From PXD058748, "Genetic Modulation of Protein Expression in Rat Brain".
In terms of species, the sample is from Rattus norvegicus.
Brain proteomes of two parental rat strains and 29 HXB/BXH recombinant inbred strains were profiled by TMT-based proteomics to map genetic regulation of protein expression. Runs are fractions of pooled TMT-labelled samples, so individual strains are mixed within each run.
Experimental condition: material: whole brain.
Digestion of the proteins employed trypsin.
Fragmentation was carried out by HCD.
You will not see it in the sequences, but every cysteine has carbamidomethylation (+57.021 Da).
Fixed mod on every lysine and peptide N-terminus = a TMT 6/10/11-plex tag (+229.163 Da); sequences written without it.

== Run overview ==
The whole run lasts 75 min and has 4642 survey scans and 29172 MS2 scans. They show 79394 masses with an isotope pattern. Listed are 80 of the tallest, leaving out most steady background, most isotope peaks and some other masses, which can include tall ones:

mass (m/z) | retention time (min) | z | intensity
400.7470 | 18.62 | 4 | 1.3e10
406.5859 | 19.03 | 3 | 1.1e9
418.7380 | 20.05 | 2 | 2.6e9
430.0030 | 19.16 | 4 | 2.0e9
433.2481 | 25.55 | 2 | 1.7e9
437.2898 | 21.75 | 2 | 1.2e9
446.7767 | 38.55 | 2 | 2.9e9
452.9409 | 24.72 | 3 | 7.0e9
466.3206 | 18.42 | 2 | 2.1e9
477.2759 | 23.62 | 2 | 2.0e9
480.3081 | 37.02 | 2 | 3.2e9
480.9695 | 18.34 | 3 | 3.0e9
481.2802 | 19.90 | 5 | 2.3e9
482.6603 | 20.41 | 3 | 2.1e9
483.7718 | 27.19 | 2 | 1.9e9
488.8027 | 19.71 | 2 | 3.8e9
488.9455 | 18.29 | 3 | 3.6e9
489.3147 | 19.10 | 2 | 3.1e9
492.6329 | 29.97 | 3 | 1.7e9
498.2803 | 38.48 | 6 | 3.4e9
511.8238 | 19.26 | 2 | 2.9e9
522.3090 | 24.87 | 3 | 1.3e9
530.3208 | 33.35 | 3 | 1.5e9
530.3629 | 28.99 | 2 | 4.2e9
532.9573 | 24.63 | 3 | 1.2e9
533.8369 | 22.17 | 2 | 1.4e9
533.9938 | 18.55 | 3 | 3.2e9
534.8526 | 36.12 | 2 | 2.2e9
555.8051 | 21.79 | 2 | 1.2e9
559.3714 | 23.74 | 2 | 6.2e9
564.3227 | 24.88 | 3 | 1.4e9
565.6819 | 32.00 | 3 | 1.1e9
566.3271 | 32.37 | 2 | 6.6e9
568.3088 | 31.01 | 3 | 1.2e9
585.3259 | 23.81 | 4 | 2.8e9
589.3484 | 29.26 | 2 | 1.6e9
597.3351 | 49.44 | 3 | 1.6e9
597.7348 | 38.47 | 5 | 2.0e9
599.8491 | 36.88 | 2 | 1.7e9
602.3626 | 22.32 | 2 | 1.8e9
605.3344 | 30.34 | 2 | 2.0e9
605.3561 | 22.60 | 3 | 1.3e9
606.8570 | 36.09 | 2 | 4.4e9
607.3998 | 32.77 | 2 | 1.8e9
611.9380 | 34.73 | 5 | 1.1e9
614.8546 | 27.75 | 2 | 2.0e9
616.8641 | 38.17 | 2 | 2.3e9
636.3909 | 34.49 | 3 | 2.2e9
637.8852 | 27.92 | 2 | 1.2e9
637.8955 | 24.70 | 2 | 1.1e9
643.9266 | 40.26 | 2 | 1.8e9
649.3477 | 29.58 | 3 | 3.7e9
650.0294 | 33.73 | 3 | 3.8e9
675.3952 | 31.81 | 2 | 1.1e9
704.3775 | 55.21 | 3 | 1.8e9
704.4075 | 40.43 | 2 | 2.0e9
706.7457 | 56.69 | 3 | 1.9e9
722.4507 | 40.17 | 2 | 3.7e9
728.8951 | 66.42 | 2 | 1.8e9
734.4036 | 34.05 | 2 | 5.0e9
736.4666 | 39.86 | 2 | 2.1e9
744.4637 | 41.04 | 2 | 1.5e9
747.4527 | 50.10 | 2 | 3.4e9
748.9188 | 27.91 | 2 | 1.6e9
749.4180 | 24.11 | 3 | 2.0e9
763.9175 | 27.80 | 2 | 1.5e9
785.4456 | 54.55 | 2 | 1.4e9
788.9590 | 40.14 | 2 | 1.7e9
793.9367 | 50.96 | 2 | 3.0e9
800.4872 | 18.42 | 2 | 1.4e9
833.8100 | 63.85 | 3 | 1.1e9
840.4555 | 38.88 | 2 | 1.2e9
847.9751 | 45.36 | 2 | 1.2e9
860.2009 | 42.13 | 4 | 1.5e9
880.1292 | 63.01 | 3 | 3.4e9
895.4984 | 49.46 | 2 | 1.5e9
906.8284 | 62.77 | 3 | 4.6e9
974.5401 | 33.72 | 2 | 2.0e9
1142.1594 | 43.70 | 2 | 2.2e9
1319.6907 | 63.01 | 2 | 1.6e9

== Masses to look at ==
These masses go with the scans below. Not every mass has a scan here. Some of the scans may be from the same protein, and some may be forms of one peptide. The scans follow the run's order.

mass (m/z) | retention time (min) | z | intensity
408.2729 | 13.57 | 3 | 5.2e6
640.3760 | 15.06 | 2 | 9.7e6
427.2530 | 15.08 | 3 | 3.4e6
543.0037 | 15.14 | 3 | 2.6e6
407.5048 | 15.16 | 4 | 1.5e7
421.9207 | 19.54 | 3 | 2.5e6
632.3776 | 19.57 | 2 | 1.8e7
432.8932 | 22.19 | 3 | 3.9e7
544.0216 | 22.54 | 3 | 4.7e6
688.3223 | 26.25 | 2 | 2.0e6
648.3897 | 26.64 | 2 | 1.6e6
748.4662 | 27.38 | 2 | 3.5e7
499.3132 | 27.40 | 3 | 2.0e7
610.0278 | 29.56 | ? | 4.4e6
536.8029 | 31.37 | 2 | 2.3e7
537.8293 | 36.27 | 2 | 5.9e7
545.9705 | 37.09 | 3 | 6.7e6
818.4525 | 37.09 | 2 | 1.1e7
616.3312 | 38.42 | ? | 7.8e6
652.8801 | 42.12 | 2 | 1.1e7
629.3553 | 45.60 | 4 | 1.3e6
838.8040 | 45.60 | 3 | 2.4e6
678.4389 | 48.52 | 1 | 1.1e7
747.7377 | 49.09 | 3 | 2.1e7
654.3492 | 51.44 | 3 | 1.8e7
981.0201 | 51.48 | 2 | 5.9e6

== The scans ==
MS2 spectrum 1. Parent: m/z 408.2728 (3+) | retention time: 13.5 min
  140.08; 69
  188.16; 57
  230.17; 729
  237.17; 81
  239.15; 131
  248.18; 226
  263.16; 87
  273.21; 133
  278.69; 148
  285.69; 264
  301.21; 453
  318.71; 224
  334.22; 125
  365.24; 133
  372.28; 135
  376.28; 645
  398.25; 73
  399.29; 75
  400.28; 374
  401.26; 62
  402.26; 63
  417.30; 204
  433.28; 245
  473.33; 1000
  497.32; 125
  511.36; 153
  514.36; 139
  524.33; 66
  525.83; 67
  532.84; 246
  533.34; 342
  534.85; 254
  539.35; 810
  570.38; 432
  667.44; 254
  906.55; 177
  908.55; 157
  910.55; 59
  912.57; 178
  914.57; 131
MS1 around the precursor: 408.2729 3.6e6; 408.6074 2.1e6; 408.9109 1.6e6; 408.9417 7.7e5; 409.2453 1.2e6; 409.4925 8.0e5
Peptide matches:
  AVRPPPK (confidence 99%)
Assignments:
ion	m/z
whole tag	230.17
y2^2+	237.17
a1	273.21
b3^2+	278.69
y3^2+	285.69
b1	301.21
b4-NH3^2+	318.71
y4^2+	334.22
a2	372.28
y1	376.28
b2	400.28
y2	473.33
b3-NH3	539.35
y3	570.38
y4	667.44

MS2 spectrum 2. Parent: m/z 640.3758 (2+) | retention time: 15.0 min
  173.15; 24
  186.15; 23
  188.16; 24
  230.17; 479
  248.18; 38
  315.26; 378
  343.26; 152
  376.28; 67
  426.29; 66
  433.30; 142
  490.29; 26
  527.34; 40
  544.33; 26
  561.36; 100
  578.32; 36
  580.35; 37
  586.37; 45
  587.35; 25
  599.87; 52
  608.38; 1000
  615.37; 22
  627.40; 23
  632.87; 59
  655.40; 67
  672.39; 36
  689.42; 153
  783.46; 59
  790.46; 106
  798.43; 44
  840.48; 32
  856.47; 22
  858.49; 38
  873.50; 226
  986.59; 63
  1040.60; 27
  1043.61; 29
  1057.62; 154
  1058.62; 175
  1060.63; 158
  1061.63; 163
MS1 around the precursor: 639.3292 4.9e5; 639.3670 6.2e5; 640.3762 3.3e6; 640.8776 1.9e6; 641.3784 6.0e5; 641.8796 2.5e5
Peptide matches:
  IM(ox)TQQGK (confidence 99%)
Assignments:
ion	m/z
whole tag	230.17
a1	315.26
b1	343.26
y1	376.28
b2-CH4SO	426.29
y2	433.30
b2	490.29
b3-CH4SO	527.34
y3-NH3	544.33
y3	561.36
precursor-CH4SO^2+	608.38
b4-CH4SO	655.40
y4-NH3	672.39
y4	689.42
b5-CH4SO	783.46
y5	790.46
b6-CH4SO	840.48
y6-CH4SO	873.50

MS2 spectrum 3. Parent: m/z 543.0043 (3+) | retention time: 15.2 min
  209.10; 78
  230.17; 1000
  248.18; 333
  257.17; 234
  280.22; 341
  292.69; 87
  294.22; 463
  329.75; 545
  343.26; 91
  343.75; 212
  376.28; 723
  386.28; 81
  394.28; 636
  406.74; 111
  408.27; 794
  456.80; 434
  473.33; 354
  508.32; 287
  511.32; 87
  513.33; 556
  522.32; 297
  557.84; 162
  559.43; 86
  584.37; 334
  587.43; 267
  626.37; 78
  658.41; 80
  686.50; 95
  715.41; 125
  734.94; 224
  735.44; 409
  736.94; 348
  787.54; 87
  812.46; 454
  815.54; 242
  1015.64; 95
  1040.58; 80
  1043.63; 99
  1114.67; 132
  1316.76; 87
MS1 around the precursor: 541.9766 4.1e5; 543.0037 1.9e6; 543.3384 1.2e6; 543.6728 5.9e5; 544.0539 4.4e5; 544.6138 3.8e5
Peptide matches:
  KVEPMAHK (confidence 99%)
Assignments:
ion	m/z
internal-AH	209.10
whole tag	230.17
y2^2+	257.17
y3^2+	292.69
b1^2+	294.22
b2^2+	343.75
y1	376.28
y5^2+	406.74
b3^2+	408.27
b4^2+	456.80
y2	513.33
b5^2+	522.32
b6^2+	557.84
a1	559.43
y3	584.37
b1	587.43
b7^2+	626.37
b2	686.50
y4	715.41
a3	787.54
y5	812.46
b3	815.54
a5	1015.64
y7	1040.58
b5	1043.63
b6	1114.67

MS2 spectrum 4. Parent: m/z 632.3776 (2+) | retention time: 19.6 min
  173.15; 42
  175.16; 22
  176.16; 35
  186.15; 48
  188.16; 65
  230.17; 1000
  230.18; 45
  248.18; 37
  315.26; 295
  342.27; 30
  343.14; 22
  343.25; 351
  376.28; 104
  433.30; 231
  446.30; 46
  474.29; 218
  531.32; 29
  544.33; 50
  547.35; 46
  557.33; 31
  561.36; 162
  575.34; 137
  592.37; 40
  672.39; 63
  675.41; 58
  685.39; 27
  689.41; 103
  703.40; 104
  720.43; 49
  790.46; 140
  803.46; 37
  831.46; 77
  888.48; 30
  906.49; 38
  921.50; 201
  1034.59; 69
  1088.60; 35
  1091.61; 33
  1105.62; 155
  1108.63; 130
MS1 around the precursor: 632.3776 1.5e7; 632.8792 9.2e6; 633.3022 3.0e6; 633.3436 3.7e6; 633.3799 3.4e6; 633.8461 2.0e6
Relative to scan 2, this peptide measures about 16.00 Da lighter. The peaks in common include that scan's b1, y1, y2, y3, y4 and y5. Shifted by that mass: scan 2's b2 to 474.29.
Peptide matches:
  IMTQQGK (confidence 99%)
Assignments:
ion	m/z
whole tag	230.17
a1	315.26
b1	343.25
y1	376.28
y2	433.30
a2	446.30
b2	474.29
y3-NH3	544.33
a3	547.35
b3-H2O	557.33
y3	561.36
b3	575.34
y4-NH3	672.39
a4	675.41
b4-H2O	685.39
y4	689.41
b4	703.40
y5	790.46
a5	803.46
b5	831.46
b6	888.48
y6	921.50

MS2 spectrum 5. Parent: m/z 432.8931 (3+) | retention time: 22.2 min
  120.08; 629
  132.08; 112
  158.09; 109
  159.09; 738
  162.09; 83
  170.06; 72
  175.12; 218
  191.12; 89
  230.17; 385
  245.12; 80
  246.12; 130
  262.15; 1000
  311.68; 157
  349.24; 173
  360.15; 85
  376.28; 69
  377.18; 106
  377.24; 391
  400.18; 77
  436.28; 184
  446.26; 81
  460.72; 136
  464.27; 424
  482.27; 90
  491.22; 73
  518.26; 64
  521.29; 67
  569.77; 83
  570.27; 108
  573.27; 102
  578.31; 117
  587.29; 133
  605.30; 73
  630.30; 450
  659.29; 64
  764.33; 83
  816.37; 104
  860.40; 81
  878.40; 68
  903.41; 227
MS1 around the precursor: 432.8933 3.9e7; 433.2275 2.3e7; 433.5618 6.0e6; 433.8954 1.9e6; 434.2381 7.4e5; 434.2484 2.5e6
Peptide matches:
  FSWGGRDSR (confidence 99%)
Assignments:
ion	m/z
imm F	120.08
y1-NH3	158.09
imm W	159.09
y1	175.12
whole tag	230.17
y2-NH3	245.12
y2	262.15
a1	349.24
y3-NH3	360.15
y3	377.18
b1	377.24
a2	436.28
b2-H2O	446.26
y8^2+	460.72
b2	464.27
b7^2+	518.26
y5-NH3	573.27
y6-NH3	630.30
y7-NH3	816.37
y8-NH3	903.41

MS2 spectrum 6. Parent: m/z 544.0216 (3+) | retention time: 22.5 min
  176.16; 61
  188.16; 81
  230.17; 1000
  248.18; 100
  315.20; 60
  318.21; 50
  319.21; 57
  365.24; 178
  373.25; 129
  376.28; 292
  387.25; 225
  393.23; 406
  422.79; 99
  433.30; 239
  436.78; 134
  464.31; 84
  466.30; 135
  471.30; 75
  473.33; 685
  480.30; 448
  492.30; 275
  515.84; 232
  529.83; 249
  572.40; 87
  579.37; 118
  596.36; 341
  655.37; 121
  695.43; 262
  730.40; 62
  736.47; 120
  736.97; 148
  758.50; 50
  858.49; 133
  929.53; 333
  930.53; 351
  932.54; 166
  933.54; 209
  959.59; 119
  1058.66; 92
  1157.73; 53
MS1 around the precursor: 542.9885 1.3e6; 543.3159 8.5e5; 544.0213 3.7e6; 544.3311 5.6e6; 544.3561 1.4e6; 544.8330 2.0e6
Peptide matches:
  GKEVSVVPK (confidence 99%)
Assignments:
ion	m/z
whole tag	230.17
y1	376.28
b3^2+	387.25
b4^2+	436.78
b5-H2O^2+	471.30
y2	473.33
b5^2+	480.30
b6^2+	529.83
y3	572.40
b7^2+	579.37
y5	758.50
b5	959.59
b6	1058.66
b7	1157.73

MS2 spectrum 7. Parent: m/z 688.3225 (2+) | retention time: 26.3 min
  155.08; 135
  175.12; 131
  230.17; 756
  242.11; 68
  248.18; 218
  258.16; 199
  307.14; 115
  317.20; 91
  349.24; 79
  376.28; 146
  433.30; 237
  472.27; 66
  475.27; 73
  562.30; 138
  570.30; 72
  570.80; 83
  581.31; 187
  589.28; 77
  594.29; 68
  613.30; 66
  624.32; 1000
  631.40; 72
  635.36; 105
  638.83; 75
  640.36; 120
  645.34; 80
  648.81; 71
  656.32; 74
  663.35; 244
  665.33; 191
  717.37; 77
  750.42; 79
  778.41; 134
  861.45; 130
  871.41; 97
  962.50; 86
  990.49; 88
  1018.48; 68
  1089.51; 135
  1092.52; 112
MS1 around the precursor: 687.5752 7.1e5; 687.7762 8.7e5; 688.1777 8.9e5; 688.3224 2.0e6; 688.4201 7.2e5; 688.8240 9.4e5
Peptide matches:
  FGCALM(ox)EM(ox)R (confidence 90%)
Assignments:
ion	m/z
y1	175.12
whole tag	230.17
y2-CH4SO	258.16
a1	349.24
b3	594.29
precursor-CH4SO^2+	656.32
b4	665.33
a5	750.42
b5	778.41
b6-CH4SO	861.45
b7-CH4SO	990.49

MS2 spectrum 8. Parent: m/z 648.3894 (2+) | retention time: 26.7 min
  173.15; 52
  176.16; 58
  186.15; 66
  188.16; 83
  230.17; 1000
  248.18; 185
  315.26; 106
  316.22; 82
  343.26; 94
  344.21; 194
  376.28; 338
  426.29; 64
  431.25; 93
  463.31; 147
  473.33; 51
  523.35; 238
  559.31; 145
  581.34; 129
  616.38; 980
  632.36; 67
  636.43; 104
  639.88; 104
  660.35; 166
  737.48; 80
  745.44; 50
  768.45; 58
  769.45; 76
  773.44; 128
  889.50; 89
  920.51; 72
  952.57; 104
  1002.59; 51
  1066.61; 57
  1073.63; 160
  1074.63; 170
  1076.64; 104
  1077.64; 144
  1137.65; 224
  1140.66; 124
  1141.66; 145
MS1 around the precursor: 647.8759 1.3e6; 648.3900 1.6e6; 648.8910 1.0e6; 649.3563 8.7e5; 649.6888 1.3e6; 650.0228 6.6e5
Peptide matches:
  NSQTLFK (confidence 99%)
Assignments:
ion	m/z
whole tag	230.17
a1	316.22
b1	344.21
y1	376.28
b2	431.25
y2	523.35
b3	559.31
a4	632.36
y3	636.43
precursor-NH3^2+	639.88
b4	660.35
y4	737.48
a5	745.44
b5	773.44
b6	920.51
y6	952.57

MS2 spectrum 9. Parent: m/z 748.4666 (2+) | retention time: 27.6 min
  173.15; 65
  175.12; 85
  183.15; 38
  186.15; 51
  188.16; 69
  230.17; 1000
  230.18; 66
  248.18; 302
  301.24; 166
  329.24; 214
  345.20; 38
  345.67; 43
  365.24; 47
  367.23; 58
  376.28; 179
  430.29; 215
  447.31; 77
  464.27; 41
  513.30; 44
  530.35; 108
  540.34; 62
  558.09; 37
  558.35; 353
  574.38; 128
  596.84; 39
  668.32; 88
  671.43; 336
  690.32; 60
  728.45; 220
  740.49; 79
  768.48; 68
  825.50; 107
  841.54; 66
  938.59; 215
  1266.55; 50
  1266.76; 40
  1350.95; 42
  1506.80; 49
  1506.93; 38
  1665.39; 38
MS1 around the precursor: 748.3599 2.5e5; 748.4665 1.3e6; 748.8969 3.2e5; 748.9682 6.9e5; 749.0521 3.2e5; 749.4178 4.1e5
Peptide matches:
  VTQPLGPPTK (confidence 99%)
Assignments:
ion	m/z
whole tag	230.17
a1	301.24
b1	329.24
y1	376.28
b2	430.29
a3	530.35
b3-H2O	540.34
b3	558.35
y3	574.38
y4	671.43
y5	728.45
a5	740.49
b5	768.48
b6	825.50
y6	841.54
y7	938.59

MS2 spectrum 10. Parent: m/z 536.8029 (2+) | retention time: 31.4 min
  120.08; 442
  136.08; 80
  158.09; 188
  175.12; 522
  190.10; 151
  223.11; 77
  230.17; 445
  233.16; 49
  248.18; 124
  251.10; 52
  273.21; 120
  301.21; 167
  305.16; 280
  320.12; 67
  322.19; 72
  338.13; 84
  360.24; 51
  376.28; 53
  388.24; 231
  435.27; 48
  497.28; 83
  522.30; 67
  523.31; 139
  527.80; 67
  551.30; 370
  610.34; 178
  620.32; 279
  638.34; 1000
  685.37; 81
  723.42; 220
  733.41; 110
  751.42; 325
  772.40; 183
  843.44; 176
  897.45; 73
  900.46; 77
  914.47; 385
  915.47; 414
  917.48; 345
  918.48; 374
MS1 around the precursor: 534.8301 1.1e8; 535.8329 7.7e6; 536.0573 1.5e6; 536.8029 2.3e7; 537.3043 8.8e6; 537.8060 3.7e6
Peptide matches:
  ASYSLFR (confidence 99%)
Assignments:
ion	m/z
imm F	120.08
imm Y	136.08
y1-NH3	158.09
y1	175.12
internal-SY-CO	223.11
whole tag	230.17
internal-SY	251.10
a1	273.21
b1	301.21
y2-NH3	305.16
internal-SYS-H2O	320.12
y2	322.19
internal-SYS	338.13
a2	360.24
b2	388.24
y3	435.27
y4	522.30
a3	523.31
precursor-H2O^2+	527.80
b3	551.30
a4	610.34
b4-H2O	620.32
b4	638.34
y5	685.37
a5	723.42
b5-H2O	733.41
b5	751.42
y6	772.40

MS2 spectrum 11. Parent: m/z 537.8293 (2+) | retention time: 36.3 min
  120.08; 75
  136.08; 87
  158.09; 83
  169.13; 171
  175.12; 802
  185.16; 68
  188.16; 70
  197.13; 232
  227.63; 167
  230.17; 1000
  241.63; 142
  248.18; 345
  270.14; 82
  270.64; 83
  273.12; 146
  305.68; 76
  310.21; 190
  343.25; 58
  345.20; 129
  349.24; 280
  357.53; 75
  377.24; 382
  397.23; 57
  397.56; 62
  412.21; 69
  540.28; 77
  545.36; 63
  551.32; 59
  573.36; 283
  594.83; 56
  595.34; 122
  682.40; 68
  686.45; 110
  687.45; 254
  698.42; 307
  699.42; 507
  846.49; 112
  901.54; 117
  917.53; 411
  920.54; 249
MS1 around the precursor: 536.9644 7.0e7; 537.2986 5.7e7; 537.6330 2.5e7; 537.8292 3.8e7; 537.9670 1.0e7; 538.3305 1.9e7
Peptide matches:
  FPVIVDR (confidence 95%)
Assignments:
ion	m/z
imm F	120.08
y1-NH3	158.09
y1	175.12
whole tag	230.17
y2-NH3	273.12
internal-PVI	310.21
a1	349.24
b1	377.24
a3	545.36
b3	573.36
b4	686.45
y6	698.42

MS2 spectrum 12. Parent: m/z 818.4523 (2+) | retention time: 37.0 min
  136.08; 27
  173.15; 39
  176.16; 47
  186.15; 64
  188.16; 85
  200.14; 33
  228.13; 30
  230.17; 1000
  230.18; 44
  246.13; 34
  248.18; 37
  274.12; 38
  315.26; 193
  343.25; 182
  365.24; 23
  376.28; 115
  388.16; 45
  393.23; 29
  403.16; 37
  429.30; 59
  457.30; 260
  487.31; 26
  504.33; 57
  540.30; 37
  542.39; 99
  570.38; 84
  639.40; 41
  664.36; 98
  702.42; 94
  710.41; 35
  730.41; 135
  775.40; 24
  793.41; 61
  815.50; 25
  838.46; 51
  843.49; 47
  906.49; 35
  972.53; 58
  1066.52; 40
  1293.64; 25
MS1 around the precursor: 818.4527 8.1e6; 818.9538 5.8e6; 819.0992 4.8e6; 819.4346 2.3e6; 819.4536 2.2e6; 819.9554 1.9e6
Peptide matches:
  INLCLECQK (confidence 99%)
Assignments:
ion	m/z
internal-NL-CO	200.14
internal-NL	228.13
whole tag	230.17
internal-LC-CO	246.13
internal-LC	274.12
a1	315.26
b1	343.25
y1	376.28
internal-NLC	388.16
internal-CLE	403.16
a2	429.30
b2	457.30
y2-NH3	487.31
y2	504.33
a3	542.39
b3	570.38
y3	664.36
a4	702.42
b4	730.41
y4-H2O	775.40
y4	793.41
a5	815.50
b5	843.49
y5	906.49
b6	972.53
y6	1066.52
y8	1293.64

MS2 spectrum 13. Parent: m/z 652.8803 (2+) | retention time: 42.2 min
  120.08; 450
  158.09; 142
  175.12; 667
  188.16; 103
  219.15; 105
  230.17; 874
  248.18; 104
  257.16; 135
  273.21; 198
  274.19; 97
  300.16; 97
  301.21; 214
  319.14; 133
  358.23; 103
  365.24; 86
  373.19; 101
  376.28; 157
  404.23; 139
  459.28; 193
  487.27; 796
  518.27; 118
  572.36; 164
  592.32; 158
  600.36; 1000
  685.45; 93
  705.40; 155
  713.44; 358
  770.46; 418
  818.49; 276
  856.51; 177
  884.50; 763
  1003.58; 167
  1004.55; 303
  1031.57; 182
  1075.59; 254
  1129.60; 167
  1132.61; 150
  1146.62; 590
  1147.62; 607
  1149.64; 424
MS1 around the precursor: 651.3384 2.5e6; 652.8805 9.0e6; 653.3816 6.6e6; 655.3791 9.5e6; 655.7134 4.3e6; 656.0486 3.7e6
Peptide matches:
  AGELIGNFVR (confidence 99%)
Assignments:
ion	m/z
imm F	120.08
y1-NH3	158.09
y1	175.12
whole tag	230.17
y2-NH3	257.16
a1	273.21
y2	274.19
internal-GEL	300.16
b1	301.21
internal-GNF	319.14
b2	358.23
y3-NH3	404.23
a3	459.28
b3	487.27
y4-NH3	518.27
a4	572.36
y5	592.32
b4	600.36
a5	685.45
y6	705.40
b5	713.44
b6	770.46
y7	818.49
a7	856.51
b7	884.50
a8	1003.58
y9	1004.55
b8	1031.57

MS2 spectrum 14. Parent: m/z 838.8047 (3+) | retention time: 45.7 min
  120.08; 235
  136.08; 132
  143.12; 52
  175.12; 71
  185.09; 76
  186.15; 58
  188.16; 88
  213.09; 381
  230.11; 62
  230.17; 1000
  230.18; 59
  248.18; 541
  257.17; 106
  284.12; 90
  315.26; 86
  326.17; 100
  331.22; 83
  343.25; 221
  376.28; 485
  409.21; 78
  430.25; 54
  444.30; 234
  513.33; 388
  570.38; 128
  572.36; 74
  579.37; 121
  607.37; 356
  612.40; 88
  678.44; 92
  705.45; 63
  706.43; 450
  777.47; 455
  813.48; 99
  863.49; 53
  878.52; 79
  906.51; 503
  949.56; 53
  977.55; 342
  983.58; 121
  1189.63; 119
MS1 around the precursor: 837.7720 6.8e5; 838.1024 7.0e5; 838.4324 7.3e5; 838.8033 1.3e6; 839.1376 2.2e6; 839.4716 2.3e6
Peptide matches:
  LTYVAEAPDLTQGLSNVHK (confidence 99%)
Assignments:
ion	m/z
imm Y	136.08
internal-PD-CO	185.09
internal-PD	213.09
internal-TQ	230.11
whole tag	230.17
y2^2+	257.17
internal-APD	284.12
a1	315.26
internal-PDL	326.17
b1	343.25
y1	376.28
b2	444.30
y2	513.33
a3	579.37
b3	607.37
y3	612.40
a4	678.44
b4	706.43
b5	777.47
y5	813.48
a6	878.52
b6	906.51
a7	949.56
b7	977.55
y7	983.58
b9	1189.63

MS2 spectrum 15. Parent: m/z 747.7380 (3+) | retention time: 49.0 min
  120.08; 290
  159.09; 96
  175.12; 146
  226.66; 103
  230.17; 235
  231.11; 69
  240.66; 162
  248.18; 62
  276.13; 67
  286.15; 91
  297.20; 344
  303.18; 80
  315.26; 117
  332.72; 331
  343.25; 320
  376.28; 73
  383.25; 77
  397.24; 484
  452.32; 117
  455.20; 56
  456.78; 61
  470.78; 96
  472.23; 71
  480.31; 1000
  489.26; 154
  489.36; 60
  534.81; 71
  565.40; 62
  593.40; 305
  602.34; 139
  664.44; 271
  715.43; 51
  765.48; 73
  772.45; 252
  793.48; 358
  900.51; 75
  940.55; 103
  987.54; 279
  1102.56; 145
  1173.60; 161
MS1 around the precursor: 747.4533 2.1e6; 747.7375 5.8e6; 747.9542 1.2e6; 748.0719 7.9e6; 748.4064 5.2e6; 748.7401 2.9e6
Peptide matches:
  LHLAEFQADSQGLLWQR (confidence 99%)
Assignments:
ion	m/z
imm F	120.08
imm W	159.09
y1	175.12
whole tag	230.17
b2^2+	240.66
internal-FQ	276.13
y2-NH3	286.15
b3^2+	297.20
y2	303.18
a1	315.26
b4^2+	332.72
b1	343.25
b5^2+	397.24
a2	452.32
b6^2+	470.78
y3-NH3	472.23
b2	480.31
y3	489.26
b7^2+	534.81
a3	565.40
b3	593.40
y4	602.34
b4	664.44
y5	715.43
a5	765.48
y6	772.45
b5	793.48
y7	900.51
b6	940.55
y8	987.54
y9	1102.56
y10	1173.60

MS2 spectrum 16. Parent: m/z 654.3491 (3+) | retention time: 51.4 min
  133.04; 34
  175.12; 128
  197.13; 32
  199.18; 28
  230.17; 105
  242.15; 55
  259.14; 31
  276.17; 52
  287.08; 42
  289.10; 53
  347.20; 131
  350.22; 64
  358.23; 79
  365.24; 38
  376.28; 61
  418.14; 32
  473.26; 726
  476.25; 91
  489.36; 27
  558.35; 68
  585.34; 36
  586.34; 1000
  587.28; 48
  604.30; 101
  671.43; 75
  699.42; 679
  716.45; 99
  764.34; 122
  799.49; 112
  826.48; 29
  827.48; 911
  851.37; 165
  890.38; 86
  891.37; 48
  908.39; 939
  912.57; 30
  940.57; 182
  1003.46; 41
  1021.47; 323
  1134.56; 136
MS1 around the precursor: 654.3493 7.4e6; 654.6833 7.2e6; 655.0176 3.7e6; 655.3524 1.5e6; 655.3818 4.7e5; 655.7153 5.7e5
Peptide matches:
  QDLLQLLGSCQEATR (confidence 99%)
Assignments:
ion	m/z
imm C(cam)	133.04
y1	175.12
whole tag	230.17
internal-LQ	242.15
y2-NH3	259.14
y2	276.17
internal-CQ	289.10
y3	347.20
b1	358.23
internal-CQE	418.14
b2	473.26
y4	476.25
a3	558.35
b3	586.34
y5-NH3	587.28
y5	604.30
a4	671.43
b4	699.42
y6	764.34
a5	799.49
b5	827.48
y7	851.37
y8-H2O	890.38
y8-NH3	891.37
y8	908.39
a6	912.57
b6	940.57
y9-H2O	1003.46
y9	1021.47
y10	1134.56

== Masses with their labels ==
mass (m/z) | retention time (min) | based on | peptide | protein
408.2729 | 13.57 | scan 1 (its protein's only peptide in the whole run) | AVRPPPK | Nolc1 (rests on one peptide)
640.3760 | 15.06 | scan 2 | IM(ox)TQQGK | Nos1
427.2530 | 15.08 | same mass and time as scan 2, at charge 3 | IM(ox)TQQGK | Nos1
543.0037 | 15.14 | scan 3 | KVEPMAHK | Epb41l2
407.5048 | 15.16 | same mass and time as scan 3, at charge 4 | KVEPMAHK | Epb41l2
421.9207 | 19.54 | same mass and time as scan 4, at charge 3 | IMTQQGK | Nos1
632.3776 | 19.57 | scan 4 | IMTQQGK | Nos1
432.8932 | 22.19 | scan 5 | FSWGGRDSR | a variant or close relative of Mbp
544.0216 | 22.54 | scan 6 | GKEVSVVPK | Zfyve1
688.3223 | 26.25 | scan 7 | FGCALM(ox)EM(ox)R | Nos1
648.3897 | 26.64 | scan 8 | NSQTLFK | Epb41l2
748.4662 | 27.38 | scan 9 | VTQPLGPPTK | Nos1
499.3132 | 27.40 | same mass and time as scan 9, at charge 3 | VTQPLGPPTK | Nos1
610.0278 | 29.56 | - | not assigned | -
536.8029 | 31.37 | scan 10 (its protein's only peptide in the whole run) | ASYSLFR | Hsd17b12 (rests on one peptide)
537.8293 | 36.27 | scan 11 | FPVIVDR | Cmpk2
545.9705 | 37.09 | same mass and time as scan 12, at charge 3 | INLCLECQK | Zfyve1
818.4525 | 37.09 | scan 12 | INLCLECQK | Zfyve1
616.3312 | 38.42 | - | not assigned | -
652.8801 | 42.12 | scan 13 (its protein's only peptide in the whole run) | AGELIGNFVR | Pdcl (rests on one peptide)
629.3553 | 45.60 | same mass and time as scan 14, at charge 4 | LTYVAEAPDLTQGLSNVHK | Nos1
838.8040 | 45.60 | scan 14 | LTYVAEAPDLTQGLSNVHK | Nos1
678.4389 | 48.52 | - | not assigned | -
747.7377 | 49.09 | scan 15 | LHLAEFQADSQGLLWQR | Cmpk2
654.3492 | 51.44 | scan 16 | QDLLQLLGSCQEATR | Cmpk2
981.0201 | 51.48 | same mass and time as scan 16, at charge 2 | QDLLQLLGSCQEATR | Cmpk2

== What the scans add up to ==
- Scans 2, 4, 7, 9 and 14: 4 peptides of Nitric oxide synthase 1 (Nos1, P29476). These scans cover residues 122-131, 821-829, 971-989 and 1365-1371 of its 1429 residues.
- Scans 3 and 8: 2 peptides of Erythrocyte membrane protein band 4.1-like 2 (Epb41l2, A0A0G2K162). These scans cover residues 675-681 and 769-776 of its 1048 residues.
- Scans 6 and 12: 2 peptides of Zinc finger FYVE domain-containing protein 1 (Zfyve1, D4A3T4). These scans cover residues 97-105 and 479-487 of its 777 residues.
- Scans 11, 15 and 16: 3 peptides of UMP-CMP kinase 2, mitochondrial (Cmpk2, D3ZC63). These scans cover residues 144-175 and 325-331 of its 447 residues.